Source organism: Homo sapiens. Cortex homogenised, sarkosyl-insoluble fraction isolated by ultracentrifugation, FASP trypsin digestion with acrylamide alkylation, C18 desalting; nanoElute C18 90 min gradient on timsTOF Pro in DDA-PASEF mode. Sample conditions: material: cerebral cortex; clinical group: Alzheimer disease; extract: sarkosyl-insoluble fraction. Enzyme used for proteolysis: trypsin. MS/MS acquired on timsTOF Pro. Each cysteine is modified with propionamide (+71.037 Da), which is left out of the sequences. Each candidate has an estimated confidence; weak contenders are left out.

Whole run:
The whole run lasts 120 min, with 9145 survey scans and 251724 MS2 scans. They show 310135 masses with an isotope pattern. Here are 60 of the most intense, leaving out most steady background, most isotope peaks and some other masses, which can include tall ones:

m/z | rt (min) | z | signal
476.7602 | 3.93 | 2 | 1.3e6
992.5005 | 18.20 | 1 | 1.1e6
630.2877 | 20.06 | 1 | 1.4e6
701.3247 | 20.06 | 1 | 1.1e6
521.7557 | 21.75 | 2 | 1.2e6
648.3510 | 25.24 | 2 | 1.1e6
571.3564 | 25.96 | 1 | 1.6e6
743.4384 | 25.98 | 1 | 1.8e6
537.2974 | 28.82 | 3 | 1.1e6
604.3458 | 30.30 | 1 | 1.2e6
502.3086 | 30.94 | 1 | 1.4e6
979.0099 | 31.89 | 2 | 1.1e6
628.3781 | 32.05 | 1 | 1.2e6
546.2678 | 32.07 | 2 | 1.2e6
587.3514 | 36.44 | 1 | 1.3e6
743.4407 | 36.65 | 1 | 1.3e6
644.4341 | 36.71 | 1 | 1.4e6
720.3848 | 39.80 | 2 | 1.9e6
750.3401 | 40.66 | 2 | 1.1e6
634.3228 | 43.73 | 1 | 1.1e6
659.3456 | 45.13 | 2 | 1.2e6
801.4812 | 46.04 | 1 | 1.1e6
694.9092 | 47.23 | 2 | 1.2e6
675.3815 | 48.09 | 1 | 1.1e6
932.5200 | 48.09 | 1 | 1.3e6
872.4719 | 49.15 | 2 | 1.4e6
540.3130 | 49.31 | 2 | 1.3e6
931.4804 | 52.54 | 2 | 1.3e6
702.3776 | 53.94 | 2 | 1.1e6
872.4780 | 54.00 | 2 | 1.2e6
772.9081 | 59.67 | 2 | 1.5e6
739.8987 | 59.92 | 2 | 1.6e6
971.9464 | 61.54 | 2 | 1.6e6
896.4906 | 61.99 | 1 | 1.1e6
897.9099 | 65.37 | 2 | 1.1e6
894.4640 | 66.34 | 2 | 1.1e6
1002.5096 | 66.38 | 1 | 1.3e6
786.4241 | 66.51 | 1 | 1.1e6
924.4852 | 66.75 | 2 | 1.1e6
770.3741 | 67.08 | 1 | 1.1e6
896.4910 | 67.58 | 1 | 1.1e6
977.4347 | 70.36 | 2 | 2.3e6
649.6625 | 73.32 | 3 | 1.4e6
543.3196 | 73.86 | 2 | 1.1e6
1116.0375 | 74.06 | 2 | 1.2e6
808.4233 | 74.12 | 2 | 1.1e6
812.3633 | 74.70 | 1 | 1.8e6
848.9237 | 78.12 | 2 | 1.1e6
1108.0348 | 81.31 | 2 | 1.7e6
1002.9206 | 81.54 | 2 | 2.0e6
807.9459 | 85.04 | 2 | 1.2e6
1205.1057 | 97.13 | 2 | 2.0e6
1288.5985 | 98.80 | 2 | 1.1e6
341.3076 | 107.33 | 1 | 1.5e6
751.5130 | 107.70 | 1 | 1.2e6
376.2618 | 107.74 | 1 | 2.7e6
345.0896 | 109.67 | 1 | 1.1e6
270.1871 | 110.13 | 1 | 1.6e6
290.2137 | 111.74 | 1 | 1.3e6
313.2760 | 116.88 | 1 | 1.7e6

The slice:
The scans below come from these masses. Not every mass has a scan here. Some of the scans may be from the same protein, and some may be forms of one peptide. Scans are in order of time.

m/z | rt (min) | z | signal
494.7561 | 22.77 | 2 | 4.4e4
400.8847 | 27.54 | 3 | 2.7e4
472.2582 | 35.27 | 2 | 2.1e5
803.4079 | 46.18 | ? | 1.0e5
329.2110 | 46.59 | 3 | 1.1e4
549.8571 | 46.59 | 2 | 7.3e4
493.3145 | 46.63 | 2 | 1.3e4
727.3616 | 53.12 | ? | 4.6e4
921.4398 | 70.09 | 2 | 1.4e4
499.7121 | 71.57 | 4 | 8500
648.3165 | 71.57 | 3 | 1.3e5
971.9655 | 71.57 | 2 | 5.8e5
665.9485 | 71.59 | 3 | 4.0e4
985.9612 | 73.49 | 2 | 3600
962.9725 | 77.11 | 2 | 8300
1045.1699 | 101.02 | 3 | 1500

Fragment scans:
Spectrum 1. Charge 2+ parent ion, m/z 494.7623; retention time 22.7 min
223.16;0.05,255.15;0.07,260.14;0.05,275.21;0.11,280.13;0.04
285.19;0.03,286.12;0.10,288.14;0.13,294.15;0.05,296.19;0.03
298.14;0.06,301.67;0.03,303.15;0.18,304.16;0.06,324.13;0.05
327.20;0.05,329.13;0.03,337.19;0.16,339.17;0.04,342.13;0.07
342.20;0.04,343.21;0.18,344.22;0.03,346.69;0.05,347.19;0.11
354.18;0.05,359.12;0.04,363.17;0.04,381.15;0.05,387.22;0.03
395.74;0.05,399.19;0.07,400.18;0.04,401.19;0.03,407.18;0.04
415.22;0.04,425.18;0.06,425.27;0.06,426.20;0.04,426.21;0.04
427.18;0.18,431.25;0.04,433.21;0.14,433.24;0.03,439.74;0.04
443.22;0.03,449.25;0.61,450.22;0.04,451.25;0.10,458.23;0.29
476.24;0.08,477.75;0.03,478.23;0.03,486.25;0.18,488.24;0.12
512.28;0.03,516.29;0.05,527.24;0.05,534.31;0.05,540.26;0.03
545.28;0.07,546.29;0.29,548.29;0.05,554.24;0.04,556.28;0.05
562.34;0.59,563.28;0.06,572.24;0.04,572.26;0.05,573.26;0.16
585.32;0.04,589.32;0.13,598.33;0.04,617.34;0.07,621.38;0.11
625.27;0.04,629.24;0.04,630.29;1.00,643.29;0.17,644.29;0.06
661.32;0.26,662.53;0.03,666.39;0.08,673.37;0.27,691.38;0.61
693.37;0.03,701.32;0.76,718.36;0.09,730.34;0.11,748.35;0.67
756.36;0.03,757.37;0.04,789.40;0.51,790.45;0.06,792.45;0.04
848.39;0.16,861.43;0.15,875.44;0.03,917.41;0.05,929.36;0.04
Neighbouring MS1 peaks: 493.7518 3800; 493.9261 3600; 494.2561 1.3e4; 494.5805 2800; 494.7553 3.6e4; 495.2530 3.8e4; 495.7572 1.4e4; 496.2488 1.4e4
Leading candidate: [-17.0265]-QSVELCKK
Confidence: 0.99
Peak annotations: 275.21 is y2, 280.13 is b3-H2O, 298.14 is b3, 337.19 is y5-H2O++, 342.20 is int. VEL, 399.19 is a4, 427.18 is b4, 431.25 is y3-H2O, 449.25 is y3, 486.25 is precursor-NH3++, 512.28 is a5, 540.26 is b5, 545.28 is int. ELCK, 562.34 is y4, 673.37 is y5-H2O, 691.38 is y5, 790.45 is y6
Probable second peptide in the scan: QLSDIEER (2+, m/z 495.25): 304.16 is y2, 433.21 is y3, 546.29 is y4, 661.32 is y5, 748.35 is y6, 861.43 is y7

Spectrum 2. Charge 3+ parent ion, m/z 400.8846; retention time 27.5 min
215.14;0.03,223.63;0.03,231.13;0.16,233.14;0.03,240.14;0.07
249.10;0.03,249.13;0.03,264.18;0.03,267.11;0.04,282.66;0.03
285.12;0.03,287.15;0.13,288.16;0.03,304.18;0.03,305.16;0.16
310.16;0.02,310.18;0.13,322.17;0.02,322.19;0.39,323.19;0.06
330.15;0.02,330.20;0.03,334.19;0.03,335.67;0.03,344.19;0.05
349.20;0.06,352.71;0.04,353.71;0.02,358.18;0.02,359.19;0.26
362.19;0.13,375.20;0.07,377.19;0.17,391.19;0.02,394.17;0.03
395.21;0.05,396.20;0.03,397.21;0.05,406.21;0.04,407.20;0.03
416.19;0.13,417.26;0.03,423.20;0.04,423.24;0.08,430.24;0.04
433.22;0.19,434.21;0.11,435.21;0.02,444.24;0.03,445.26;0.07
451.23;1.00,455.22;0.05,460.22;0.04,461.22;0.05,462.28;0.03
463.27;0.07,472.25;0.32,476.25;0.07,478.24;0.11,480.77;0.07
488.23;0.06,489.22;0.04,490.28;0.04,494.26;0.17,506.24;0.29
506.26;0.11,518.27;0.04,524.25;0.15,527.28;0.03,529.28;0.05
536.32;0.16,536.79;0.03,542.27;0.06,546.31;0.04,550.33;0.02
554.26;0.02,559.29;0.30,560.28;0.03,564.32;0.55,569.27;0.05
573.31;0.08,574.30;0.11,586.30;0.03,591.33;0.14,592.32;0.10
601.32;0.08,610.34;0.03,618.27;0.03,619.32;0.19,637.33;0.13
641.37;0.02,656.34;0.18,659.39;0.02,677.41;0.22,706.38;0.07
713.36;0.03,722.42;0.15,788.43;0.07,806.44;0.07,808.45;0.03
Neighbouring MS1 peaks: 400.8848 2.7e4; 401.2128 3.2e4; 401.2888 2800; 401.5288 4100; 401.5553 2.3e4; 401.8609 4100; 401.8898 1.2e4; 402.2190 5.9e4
Leading candidate: EKHELIEFR
Confidence: 0.99
Peak annotations: 240.14 is b2-H2O, 249.10 is int. HE-H2O, 267.11 is int. HE, 282.66 is y4++, 304.18 is y2-H2O, 305.16 is y2-NH3, 310.16 is b5-H2O++, 322.19 is y2, 330.20 is y5-H2O++, 377.19 is b3-H2O, 395.21 is b3, 433.22 is y3-H2O, 451.23 is y3, 472.25 is y7++, 506.24 is b4-H2O, 524.25 is b4, 546.31 is y4-H2O, 564.32 is y4, 619.32 is b5-H2O, 637.33 is b5, 659.39 is y5-H2O, 677.41 is y5, 788.43 is y6-H2O, 806.44 is y6

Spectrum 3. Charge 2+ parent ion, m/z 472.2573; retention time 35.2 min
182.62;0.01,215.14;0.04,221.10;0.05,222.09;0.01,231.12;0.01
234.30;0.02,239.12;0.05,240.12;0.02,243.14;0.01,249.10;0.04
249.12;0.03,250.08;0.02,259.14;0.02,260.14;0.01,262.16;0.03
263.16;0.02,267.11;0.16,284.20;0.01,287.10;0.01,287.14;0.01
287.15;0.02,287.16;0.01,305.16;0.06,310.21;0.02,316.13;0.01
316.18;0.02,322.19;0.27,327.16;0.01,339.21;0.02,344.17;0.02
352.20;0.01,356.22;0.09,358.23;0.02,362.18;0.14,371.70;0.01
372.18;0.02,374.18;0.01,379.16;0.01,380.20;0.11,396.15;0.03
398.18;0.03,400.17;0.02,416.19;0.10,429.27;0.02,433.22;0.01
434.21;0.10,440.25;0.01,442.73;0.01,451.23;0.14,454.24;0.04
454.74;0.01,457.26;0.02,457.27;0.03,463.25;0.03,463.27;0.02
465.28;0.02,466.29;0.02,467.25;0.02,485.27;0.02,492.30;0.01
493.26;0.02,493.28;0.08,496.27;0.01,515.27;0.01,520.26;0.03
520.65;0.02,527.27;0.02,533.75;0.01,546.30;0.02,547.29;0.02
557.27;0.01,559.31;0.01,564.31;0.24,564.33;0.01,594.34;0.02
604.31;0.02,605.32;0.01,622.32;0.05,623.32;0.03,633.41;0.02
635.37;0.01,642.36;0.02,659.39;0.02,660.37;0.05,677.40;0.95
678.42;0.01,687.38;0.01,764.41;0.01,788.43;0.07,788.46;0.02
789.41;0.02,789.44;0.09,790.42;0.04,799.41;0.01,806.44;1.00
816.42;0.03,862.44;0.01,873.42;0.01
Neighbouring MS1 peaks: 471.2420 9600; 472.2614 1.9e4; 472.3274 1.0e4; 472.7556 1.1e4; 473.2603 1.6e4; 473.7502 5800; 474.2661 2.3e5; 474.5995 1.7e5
Compared with scan 2, the neutral mass is about 257.13 Da lighter. Recurring here: scan 2's y2, y3, y4, y5 and y6. Moved by the same mass: scan 2's b4 to 267.11 (b2 here), b5 to 380.20 (b3 here).
Leading candidate: HELIEFR
Confidence: 0.99
Peak annotations: 239.12 is a2, 243.14 is int. EL, 249.10 is b2-H2O, 267.11 is b2, 305.16 is y2-NH3, 322.19 is y2, 352.20 is a3, 356.22 is int. ELI, 362.18 is b3-H2O, 380.20 is b3, 433.22 is y3-H2O, 434.21 is y3-NH3, 451.23 is y3, 463.25 is precursor-H2O++, 485.27 is int. ELIE, 493.28 is b4, 546.30 is y4-H2O, 547.29 is y4-NH3, 564.31 is y4, 604.31 is b5-H2O, 622.32 is b5, 659.39 is y5-H2O, 660.37 is y5-NH3, 677.40 is y5, 788.43 is y6-H2O, 789.41 is y6-NH3, 806.44 is y6

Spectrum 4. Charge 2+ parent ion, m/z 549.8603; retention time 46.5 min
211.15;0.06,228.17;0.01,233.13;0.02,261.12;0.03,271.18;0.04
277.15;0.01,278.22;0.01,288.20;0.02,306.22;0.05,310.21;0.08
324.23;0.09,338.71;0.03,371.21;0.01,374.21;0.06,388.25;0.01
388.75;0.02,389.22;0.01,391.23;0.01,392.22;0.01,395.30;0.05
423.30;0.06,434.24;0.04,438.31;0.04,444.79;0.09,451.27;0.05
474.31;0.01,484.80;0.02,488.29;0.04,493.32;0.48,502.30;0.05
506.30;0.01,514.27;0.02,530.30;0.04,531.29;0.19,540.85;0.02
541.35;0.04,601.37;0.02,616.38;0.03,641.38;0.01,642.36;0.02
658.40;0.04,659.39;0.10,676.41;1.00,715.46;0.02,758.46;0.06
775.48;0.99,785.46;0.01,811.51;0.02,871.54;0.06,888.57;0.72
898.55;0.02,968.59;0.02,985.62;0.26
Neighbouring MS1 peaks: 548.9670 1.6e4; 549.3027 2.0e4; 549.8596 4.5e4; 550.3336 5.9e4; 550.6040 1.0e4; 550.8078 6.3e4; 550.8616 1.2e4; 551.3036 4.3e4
Leading candidate: LPLVKPYLR
Confidence: 0.99
Peak annotations: 211.15 is b2, 233.13 is int. PY-CO, 261.12 is int. PY, 271.18 is y2-NH3, 277.15 is int. YL, 288.20 is y2, 306.22 is b3-H2O, 310.21 is int. PLV, 324.23 is b3, 338.71 is y5++, 374.21 is int. PYL, 388.25 is y6++, 389.22 is int. KPY, 395.30 is a4, 423.30 is b4, 434.24 is y3-NH3, 438.31 is int. PLVK, 444.79 is y7++, 451.27 is y3, 484.80 is y8-NH3++, 488.29 is int. VKPY, 493.32 is y8++, 502.30 is int. KPYL, 531.29 is y4-NH3, 540.85 is precursor-H2O++, 659.39 is y5-NH3, 676.41 is y5, 758.46 is y6-NH3, 775.48 is y6, 811.51 is b7, 871.54 is y7-NH3, 888.57 is y7, 968.59 is y8-NH3, 985.62 is y8

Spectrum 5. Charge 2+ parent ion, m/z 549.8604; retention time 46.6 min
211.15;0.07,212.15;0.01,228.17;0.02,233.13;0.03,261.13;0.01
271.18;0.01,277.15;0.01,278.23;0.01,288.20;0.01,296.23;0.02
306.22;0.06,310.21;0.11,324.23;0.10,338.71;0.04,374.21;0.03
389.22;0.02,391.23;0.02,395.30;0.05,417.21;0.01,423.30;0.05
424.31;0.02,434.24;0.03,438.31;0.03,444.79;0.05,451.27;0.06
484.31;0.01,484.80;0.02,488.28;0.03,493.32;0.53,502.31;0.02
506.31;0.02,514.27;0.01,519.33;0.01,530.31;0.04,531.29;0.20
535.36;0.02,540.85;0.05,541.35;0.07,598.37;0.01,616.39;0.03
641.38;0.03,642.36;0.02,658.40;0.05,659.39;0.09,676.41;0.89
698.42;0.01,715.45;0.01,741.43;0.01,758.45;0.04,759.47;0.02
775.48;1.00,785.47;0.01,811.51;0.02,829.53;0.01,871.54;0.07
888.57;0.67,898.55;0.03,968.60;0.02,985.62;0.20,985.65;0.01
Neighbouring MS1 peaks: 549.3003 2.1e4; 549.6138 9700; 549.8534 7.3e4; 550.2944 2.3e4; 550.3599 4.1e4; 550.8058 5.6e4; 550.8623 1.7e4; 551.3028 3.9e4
The same precursor as scan 4 and at about the same time. Shared peaks include scan 4's y3, y5, y5++, y6, y7, y7++, y8 and y8++.
Leading candidate: LPLVKPYLR
Confidence: 0.99
Peak annotations: 211.15 is b2, 228.17 is int. VK, 271.18 is y2-NH3, 277.15 is int. YL, 288.20 is y2, 296.23 is a3, 306.22 is b3-H2O, 310.21 is int. PLV, 324.23 is b3, 338.71 is y5++, 374.21 is int. PYL, 389.22 is int. KPY, 395.30 is a4, 423.30 is b4, 434.24 is y3-NH3, 438.31 is int. PLVK, 444.79 is y7++, 451.27 is y3, 484.80 is y8-NH3++, 493.32 is y8++, 502.31 is int. KPYL, 530.31 is y4-H2O, 531.29 is y4-NH3, 535.36 is int. PLVKP, 540.85 is precursor-H2O++, 541.35 is precursor-NH3++, 659.39 is y5-NH3, 676.41 is y5, 698.42 is int. PLVKPY, 758.45 is y6-NH3, 775.48 is y6, 811.51 is b7, 871.54 is y7-NH3, 888.57 is y7, 968.60 is y8-NH3, 985.62 is y8

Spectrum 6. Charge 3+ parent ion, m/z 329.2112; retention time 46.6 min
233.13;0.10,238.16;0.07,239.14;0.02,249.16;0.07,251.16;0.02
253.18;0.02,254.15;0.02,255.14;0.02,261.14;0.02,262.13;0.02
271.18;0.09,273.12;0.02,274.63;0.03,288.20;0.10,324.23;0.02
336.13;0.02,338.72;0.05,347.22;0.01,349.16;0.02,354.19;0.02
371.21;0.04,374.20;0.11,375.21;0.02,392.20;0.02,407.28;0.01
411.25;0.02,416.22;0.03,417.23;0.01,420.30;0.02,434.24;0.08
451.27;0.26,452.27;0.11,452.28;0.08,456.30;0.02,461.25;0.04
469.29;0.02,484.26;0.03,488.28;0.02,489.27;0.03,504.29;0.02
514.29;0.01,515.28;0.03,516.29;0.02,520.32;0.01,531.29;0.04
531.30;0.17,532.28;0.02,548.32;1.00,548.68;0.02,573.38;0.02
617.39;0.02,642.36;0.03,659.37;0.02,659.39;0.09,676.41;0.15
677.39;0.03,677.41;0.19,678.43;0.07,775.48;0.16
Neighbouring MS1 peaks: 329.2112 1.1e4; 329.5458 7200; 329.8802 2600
Compared with scan 4, this peptide measures about 113.09 Da lighter. The two peak together, so the shorter may have broken off the longer in the ion source. Shared peaks include that scan's y2, y3, y5, y5++ and y6.
Leading candidate: PLVKPYLR
Confidence: 0.99
Peak annotations: 271.18 is y2-NH3, 288.20 is y2, 338.72 is y5++, 420.30 is b4-H2O, 434.24 is y3-NH3, 451.27 is y3, 531.30 is y4-NH3, 548.32 is y4, 659.39 is y5-NH3, 676.41 is y5, 775.48 is y6

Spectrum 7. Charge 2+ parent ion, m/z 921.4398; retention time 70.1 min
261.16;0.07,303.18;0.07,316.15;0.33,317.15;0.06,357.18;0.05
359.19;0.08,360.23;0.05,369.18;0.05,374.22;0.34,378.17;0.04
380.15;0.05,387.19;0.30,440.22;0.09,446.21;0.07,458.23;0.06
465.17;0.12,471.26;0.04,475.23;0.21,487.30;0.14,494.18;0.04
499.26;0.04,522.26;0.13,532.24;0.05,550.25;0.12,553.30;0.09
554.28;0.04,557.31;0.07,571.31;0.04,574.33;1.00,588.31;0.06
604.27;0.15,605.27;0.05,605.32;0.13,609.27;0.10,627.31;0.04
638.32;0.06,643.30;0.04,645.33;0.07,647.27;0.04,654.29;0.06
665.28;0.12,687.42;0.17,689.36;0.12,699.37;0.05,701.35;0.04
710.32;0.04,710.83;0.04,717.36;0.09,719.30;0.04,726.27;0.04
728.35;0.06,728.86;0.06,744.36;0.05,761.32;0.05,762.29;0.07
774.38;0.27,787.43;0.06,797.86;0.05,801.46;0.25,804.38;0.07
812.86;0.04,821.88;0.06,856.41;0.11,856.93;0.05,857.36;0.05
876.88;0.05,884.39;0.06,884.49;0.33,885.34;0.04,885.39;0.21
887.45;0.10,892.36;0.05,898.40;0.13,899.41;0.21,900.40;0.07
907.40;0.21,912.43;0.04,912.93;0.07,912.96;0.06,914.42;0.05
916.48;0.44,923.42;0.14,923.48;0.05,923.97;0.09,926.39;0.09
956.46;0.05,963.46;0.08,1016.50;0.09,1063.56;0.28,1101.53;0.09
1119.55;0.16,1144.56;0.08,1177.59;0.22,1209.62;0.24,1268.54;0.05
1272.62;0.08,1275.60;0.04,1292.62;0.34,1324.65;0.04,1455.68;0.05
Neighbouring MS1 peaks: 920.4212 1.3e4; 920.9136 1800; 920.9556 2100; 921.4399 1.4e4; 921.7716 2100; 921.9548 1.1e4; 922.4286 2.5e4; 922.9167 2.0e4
Leading candidate: SIDAYDNFDNISLAQR
Confidence: 0.99
Peak annotations: 303.18 is y2, 316.15 is b3, 357.18 is y3-NH3, 359.19 is a4, 369.18 is b4-H2O, 374.22 is y3, 387.19 is b4, 487.30 is y4, 522.26 is a5, 532.24 is b5-H2O, 550.25 is b5, 557.31 is y5-NH3, 574.33 is y5, 647.27 is b6-H2O, 665.28 is b6, 687.42 is y6, 728.35 is y12++, 728.86 is y12++ 13C, 761.32 is b7-H2O, 762.29 is b7-NH3, 801.46 is y7, 812.86 is y14-NH3++, 898.40 is a8, 912.43 is precursor-H2O++, 912.93 is precursor-NH3++, 916.48 is y8, 926.39 is b8, 1063.56 is y9, 1177.59 is y10, 1268.54 is b11, 1275.60 is y11-NH3, 1292.62 is y11, 1455.68 is y12

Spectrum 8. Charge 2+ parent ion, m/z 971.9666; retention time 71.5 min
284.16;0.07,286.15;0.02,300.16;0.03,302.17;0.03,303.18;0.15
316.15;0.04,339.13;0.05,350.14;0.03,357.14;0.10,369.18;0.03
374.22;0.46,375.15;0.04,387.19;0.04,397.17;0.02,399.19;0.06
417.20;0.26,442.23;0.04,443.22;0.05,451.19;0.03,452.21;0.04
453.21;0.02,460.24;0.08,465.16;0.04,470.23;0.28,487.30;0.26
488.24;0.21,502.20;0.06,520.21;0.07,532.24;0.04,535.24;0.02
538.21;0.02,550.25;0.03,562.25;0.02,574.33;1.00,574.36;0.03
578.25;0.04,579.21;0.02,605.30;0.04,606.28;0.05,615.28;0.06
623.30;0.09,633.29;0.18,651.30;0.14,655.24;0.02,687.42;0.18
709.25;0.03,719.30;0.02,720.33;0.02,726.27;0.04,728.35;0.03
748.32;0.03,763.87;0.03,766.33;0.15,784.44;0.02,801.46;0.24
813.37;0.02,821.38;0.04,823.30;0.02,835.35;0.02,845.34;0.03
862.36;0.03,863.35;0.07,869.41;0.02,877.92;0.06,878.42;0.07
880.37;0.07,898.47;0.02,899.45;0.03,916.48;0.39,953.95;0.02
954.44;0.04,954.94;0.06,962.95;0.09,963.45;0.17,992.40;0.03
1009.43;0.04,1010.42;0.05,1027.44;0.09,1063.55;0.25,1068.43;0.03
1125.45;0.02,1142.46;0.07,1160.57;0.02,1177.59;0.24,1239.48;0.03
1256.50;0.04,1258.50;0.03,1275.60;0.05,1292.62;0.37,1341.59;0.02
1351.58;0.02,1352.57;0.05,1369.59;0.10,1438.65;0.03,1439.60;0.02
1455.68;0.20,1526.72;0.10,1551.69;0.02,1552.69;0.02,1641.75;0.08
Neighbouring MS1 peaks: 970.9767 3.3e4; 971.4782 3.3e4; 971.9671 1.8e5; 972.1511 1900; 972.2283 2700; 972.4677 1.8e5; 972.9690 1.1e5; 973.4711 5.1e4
Compared with scan 7, this peptide measures about 101.05 Da heavier. Recurring here: that scan's y6, y7, y8, y9, y10, y11, y12 and y12++. Shifted by that mass: scan 7's b3 to 417.20 (b4 here), b4 to 488.24 (b5 here), b5 to 651.30 (b6 here), b6 to 766.33 (b7 here), b8 to 1027.44 (b9 here).
Leading candidate: TSIDAYDNFDNISLAQR
Confidence: 0.99
Peak annotations: 284.16 is b3-H2O, 286.15 is y2-NH3, 300.16 is int. IDA, 302.17 is b3, 303.18 is y2, 316.15 is int. SID, 350.14 is int. DAY, 374.22 is y3, 387.19 is int. SIDA, 399.19 is b4-H2O, 417.20 is b4, 460.24 is a5, 465.16 is int. DAYD, 470.23 is b5-H2O, 487.30 is y4, 488.24 is b5, 574.33 is y5, 623.30 is a6, 633.29 is b6-H2O, 651.30 is b6, 687.42 is y6, 728.35 is y12++, 748.32 is b7-H2O, 763.87 is y13++, 766.33 is b7, 784.44 is y7-NH3, 801.46 is y7, 821.38 is y14++, 862.36 is b8-H2O, 863.35 is b8-NH3, 869.41 is y15-NH3++, 877.92 is y15++, 878.42 is y15++ 13C, 880.37 is b8, 898.47 is y8-H2O, 899.45 is y8-NH3, 916.48 is y8, 962.95 is precursor-H2O++, 963.45 is precursor-NH3++, 1009.43 is b9-H2O, 1010.42 is b9-NH3, 1027.44 is b9, 1063.55 is y9, 1125.45 is b10-NH3, 1142.46 is b10, 1160.57 is y10-NH3, 1177.59 is y10, 1239.48 is b11-NH3, 1256.50 is b11, 1275.60 is y11-NH3, 1292.62 is y11, 1341.59 is a12, 1351.58 is b12-H2O, 1352.57 is b12-NH3, 1369.59 is b12, 1438.65 is y12-NH3, 1439.60 is b13-NH3, 1455.68 is y12, 1526.72 is y13, 1551.69 is b14-H2O, 1552.69 is b14-NH3, 1641.75 is y14

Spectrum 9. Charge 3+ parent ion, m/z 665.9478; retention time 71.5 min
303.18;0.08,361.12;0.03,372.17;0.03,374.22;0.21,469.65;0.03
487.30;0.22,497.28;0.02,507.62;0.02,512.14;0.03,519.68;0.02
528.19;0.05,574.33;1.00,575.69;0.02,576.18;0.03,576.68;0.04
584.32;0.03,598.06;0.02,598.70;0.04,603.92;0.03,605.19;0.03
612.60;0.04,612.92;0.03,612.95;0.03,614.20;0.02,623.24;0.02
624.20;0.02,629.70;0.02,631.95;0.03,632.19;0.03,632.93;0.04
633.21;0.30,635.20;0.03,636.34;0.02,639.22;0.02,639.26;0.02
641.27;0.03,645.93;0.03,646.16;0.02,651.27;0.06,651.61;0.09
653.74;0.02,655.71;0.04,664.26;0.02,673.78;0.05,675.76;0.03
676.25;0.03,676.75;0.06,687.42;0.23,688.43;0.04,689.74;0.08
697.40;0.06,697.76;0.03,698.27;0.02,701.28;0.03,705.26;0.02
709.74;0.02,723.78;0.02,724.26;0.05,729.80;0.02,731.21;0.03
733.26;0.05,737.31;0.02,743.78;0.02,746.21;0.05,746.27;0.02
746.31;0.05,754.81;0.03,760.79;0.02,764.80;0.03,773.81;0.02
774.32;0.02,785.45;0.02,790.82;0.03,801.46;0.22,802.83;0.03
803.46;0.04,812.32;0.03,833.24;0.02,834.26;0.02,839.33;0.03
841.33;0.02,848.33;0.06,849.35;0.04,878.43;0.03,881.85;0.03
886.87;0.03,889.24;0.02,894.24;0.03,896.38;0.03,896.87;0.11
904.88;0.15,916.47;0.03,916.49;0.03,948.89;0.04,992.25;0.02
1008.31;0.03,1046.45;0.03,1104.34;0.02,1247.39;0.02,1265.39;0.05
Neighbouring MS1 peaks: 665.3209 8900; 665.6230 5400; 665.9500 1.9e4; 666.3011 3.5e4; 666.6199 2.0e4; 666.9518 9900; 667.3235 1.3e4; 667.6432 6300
Against scan 8, this peptide measures about 52.90 Da heavier. Shared peaks include scan 8's y2, y3, y4, y5, y6, y7 and y8. Shifted by that mass, divided by the ion's charge: that scan's y12++ to 754.81.
Leading candidate: TSIDAYDNFDNISLAQR + an iron(III) ion in place of three protons (+52.911 Da) (site open)
Confidence: 0.90
Peak annotations: 303.18 is y2, 374.22 is y3, 487.30 is y4, 574.33 is y5, 664.26 is y11-H2O++, 687.42 is y6, 754.81 is y12++, 801.46 is y7, 839.33 is y14-NH3++, 916.49 is y8

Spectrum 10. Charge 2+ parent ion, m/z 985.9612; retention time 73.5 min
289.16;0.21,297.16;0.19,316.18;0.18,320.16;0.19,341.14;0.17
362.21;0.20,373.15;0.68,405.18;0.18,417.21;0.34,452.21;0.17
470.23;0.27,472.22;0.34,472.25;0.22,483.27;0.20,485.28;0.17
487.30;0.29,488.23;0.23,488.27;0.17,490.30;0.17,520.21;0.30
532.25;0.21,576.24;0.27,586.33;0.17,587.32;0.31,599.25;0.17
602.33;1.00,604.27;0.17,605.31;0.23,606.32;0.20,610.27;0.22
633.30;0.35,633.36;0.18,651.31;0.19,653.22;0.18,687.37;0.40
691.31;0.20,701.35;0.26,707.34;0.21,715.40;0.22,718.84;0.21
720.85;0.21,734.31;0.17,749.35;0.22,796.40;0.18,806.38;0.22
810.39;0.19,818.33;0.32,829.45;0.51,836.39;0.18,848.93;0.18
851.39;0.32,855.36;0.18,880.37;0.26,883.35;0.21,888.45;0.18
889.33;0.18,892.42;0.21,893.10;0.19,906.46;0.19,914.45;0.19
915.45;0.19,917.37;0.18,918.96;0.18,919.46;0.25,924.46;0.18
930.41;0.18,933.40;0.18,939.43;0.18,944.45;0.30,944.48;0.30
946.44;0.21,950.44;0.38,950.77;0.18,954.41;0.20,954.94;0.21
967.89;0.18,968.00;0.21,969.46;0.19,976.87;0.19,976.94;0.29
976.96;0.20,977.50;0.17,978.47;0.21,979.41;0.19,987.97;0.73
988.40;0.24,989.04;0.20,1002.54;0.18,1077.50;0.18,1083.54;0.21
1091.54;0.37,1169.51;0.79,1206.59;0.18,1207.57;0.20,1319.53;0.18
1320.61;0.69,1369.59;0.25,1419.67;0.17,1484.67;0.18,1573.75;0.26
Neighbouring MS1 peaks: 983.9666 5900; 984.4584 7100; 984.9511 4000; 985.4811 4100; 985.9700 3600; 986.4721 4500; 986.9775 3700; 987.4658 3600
Relative to scan 8, the neutral mass is about 27.99 Da heavier. Shared peaks include that scan's b5, b6, b8, b12 and y4. Moved by the same mass: that scan's y5 to 602.33, y6 to 715.40, y7 to 829.45, y8 to 944.48, y9 to 1091.54.
Leading candidate: TSIDAYDNFDNIS[+27.9949]LAQR
Confidence: 0.85
Peak annotations: 470.23 is b5-H2O, 487.30 is y4, 488.23 is b5, 602.33 is y5, 633.30 is b6-H2O, 651.31 is b6, 715.40 is y6, 829.45 is y7, 880.37 is b8, 944.48 is y8, 976.96 is precursor-H2O++, 1091.54 is y9, 1320.61 is y11, 1369.59 is b12

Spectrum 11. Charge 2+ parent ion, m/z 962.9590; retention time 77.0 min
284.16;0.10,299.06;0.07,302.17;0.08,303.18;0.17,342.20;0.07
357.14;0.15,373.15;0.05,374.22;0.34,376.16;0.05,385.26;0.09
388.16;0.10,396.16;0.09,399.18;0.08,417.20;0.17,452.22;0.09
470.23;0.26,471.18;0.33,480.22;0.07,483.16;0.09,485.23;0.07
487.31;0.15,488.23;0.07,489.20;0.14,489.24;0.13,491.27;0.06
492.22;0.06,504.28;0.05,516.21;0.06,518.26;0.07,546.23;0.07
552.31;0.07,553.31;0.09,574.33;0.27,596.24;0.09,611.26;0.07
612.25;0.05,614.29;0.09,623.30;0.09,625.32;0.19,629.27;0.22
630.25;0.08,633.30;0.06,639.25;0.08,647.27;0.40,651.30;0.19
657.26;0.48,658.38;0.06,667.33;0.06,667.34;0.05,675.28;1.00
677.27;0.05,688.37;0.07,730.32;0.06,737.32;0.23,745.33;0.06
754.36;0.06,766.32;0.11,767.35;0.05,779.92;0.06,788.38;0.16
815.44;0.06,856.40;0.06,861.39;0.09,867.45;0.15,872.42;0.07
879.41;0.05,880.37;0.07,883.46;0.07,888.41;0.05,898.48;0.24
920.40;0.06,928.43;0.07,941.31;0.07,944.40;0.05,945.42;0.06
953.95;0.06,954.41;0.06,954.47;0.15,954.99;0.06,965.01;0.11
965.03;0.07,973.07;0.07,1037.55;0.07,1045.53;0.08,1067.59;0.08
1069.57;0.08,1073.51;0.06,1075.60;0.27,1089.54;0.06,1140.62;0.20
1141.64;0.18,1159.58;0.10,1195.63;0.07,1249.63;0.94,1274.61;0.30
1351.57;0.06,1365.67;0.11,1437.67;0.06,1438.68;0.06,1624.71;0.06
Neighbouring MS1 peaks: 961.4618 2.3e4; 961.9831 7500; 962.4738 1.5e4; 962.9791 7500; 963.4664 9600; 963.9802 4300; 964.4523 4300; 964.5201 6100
Against scan 8, the neutral mass is about 18.02 Da lighter. Shared peaks include scan 8's b5, b6, b7, b8, y2, y3, y4 and y5. Shifted by that mass: that scan's b12 to 1351.57, y8 to 898.48, y9 to 1045.53, y10 to 1159.58, y11 to 1274.61.
Leading candidate: TSIDAYDNFD[-18.0106]NISLAQR
Confidence: 0.85
Peak annotations: 284.16 is b3-H2O, 302.17 is b3, 303.18 is y2, 374.22 is y3, 417.20 is b4, 470.23 is b5-H2O, 487.31 is y4, 488.23 is b5, 574.33 is y5, 623.30 is a6, 633.30 is b6-H2O, 651.30 is b6, 766.32 is b7, 880.37 is b8, 898.48 is y8, 953.95 is precursor-H2O++, 1045.53 is y9, 1159.58 is y10, 1274.61 is y11, 1351.57 is b12, 1437.67 is y12, 1438.68 is y12 13C

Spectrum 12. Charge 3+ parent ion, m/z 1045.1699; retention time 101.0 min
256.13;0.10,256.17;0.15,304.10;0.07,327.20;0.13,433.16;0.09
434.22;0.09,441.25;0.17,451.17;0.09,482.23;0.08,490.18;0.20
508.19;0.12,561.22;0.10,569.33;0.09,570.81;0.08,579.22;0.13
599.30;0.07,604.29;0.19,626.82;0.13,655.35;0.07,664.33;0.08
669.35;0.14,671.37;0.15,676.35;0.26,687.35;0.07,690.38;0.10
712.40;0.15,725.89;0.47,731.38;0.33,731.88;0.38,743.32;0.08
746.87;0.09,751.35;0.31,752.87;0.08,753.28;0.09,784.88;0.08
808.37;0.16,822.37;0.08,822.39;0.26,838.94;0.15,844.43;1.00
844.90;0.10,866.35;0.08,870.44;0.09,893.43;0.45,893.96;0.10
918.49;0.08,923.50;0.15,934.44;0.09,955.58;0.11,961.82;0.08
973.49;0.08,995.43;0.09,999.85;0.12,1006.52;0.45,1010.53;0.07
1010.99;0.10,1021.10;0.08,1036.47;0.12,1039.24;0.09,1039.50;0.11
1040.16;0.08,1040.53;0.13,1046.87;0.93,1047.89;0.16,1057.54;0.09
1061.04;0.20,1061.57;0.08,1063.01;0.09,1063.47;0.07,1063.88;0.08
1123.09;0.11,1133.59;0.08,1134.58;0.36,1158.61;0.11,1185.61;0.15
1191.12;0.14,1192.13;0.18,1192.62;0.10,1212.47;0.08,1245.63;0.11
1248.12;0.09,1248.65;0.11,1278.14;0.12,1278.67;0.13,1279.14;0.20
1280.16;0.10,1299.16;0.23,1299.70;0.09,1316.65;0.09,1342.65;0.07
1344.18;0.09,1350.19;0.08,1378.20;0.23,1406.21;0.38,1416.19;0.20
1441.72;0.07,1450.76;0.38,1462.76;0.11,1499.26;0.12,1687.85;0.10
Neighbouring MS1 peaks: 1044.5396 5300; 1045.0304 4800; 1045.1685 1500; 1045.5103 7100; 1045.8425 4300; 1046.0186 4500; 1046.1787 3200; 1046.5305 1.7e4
Leading candidate: ECFGACLFTCYDLLRPDVVLETAWR
Confidence: 0.90
Peak annotations: 304.10 is b2, 433.16 is b3-H2O, 451.17 is b3, 490.18 is b4-H2O, 508.19 is b4, 561.22 is b5-H2O, 579.22 is b5, 671.37 is y11++, 753.28 is b6, 866.35 is b7, 923.50 is y15++, 995.43 is b8-H2O, 1010.53 is y16++, 1039.50 is precursor-NH3+++, 1061.04 is y17++, 1134.58 is y18++, 1185.61 is y10, 1191.12 is y19++, 1278.14 is y20++, 1342.65 is b22-H2O++

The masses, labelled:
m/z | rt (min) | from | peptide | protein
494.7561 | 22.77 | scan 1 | [-17.0265]-QSVELCKK | CLTC (or a close relative)
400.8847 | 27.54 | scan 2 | EKHELIEFR | CLTC
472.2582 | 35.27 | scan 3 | HELIEFR | CLTC
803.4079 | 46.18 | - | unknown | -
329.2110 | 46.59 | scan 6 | PLVKPYLR | CLTC (or a close relative)
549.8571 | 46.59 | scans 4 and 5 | LPLVKPYLR | CLTC (or a close relative)
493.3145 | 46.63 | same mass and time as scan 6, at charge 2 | PLVKPYLR | CLTC (or a close relative)
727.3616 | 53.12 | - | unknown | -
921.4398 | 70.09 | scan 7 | SIDAYDNFDNISLAQR | CLTC
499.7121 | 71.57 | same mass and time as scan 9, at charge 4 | TSIDAYDNFDNISLAQR + an iron(III) ion in place of three protons (+52.911 Da) (site open) | CLTC
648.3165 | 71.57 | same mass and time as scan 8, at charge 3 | TSIDAYDNFDNISLAQR | CLTC
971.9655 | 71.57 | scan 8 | TSIDAYDNFDNISLAQR | CLTC
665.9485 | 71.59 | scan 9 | TSIDAYDNFDNISLAQR, carrying an iron(III) ion in place of three protons (+52.911 Da) at an undetermined site | CLTC
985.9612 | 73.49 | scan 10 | TSIDAYDNFDNIS[+27.9949]LAQR | CLTC
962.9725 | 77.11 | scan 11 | TSIDAYDNFD[-18.0106]NISLAQR | CLTC
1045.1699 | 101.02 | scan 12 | ECFGACLFTCYDLLRPDVVLETAWR | CLTC

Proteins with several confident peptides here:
- Scans 1, 2, 3, 4, 5, 6, 7, 8, 9, 10, 11 and 12: 8 peptides of Clathrin heavy chain 1 (CLTC, Q00610). These scans cover residues 1445-1453, 1482-1498, 1500-1508, 1523-1530 and 1564-1588 of its 1675 residues. 3 of the peptides could also come from a close relative.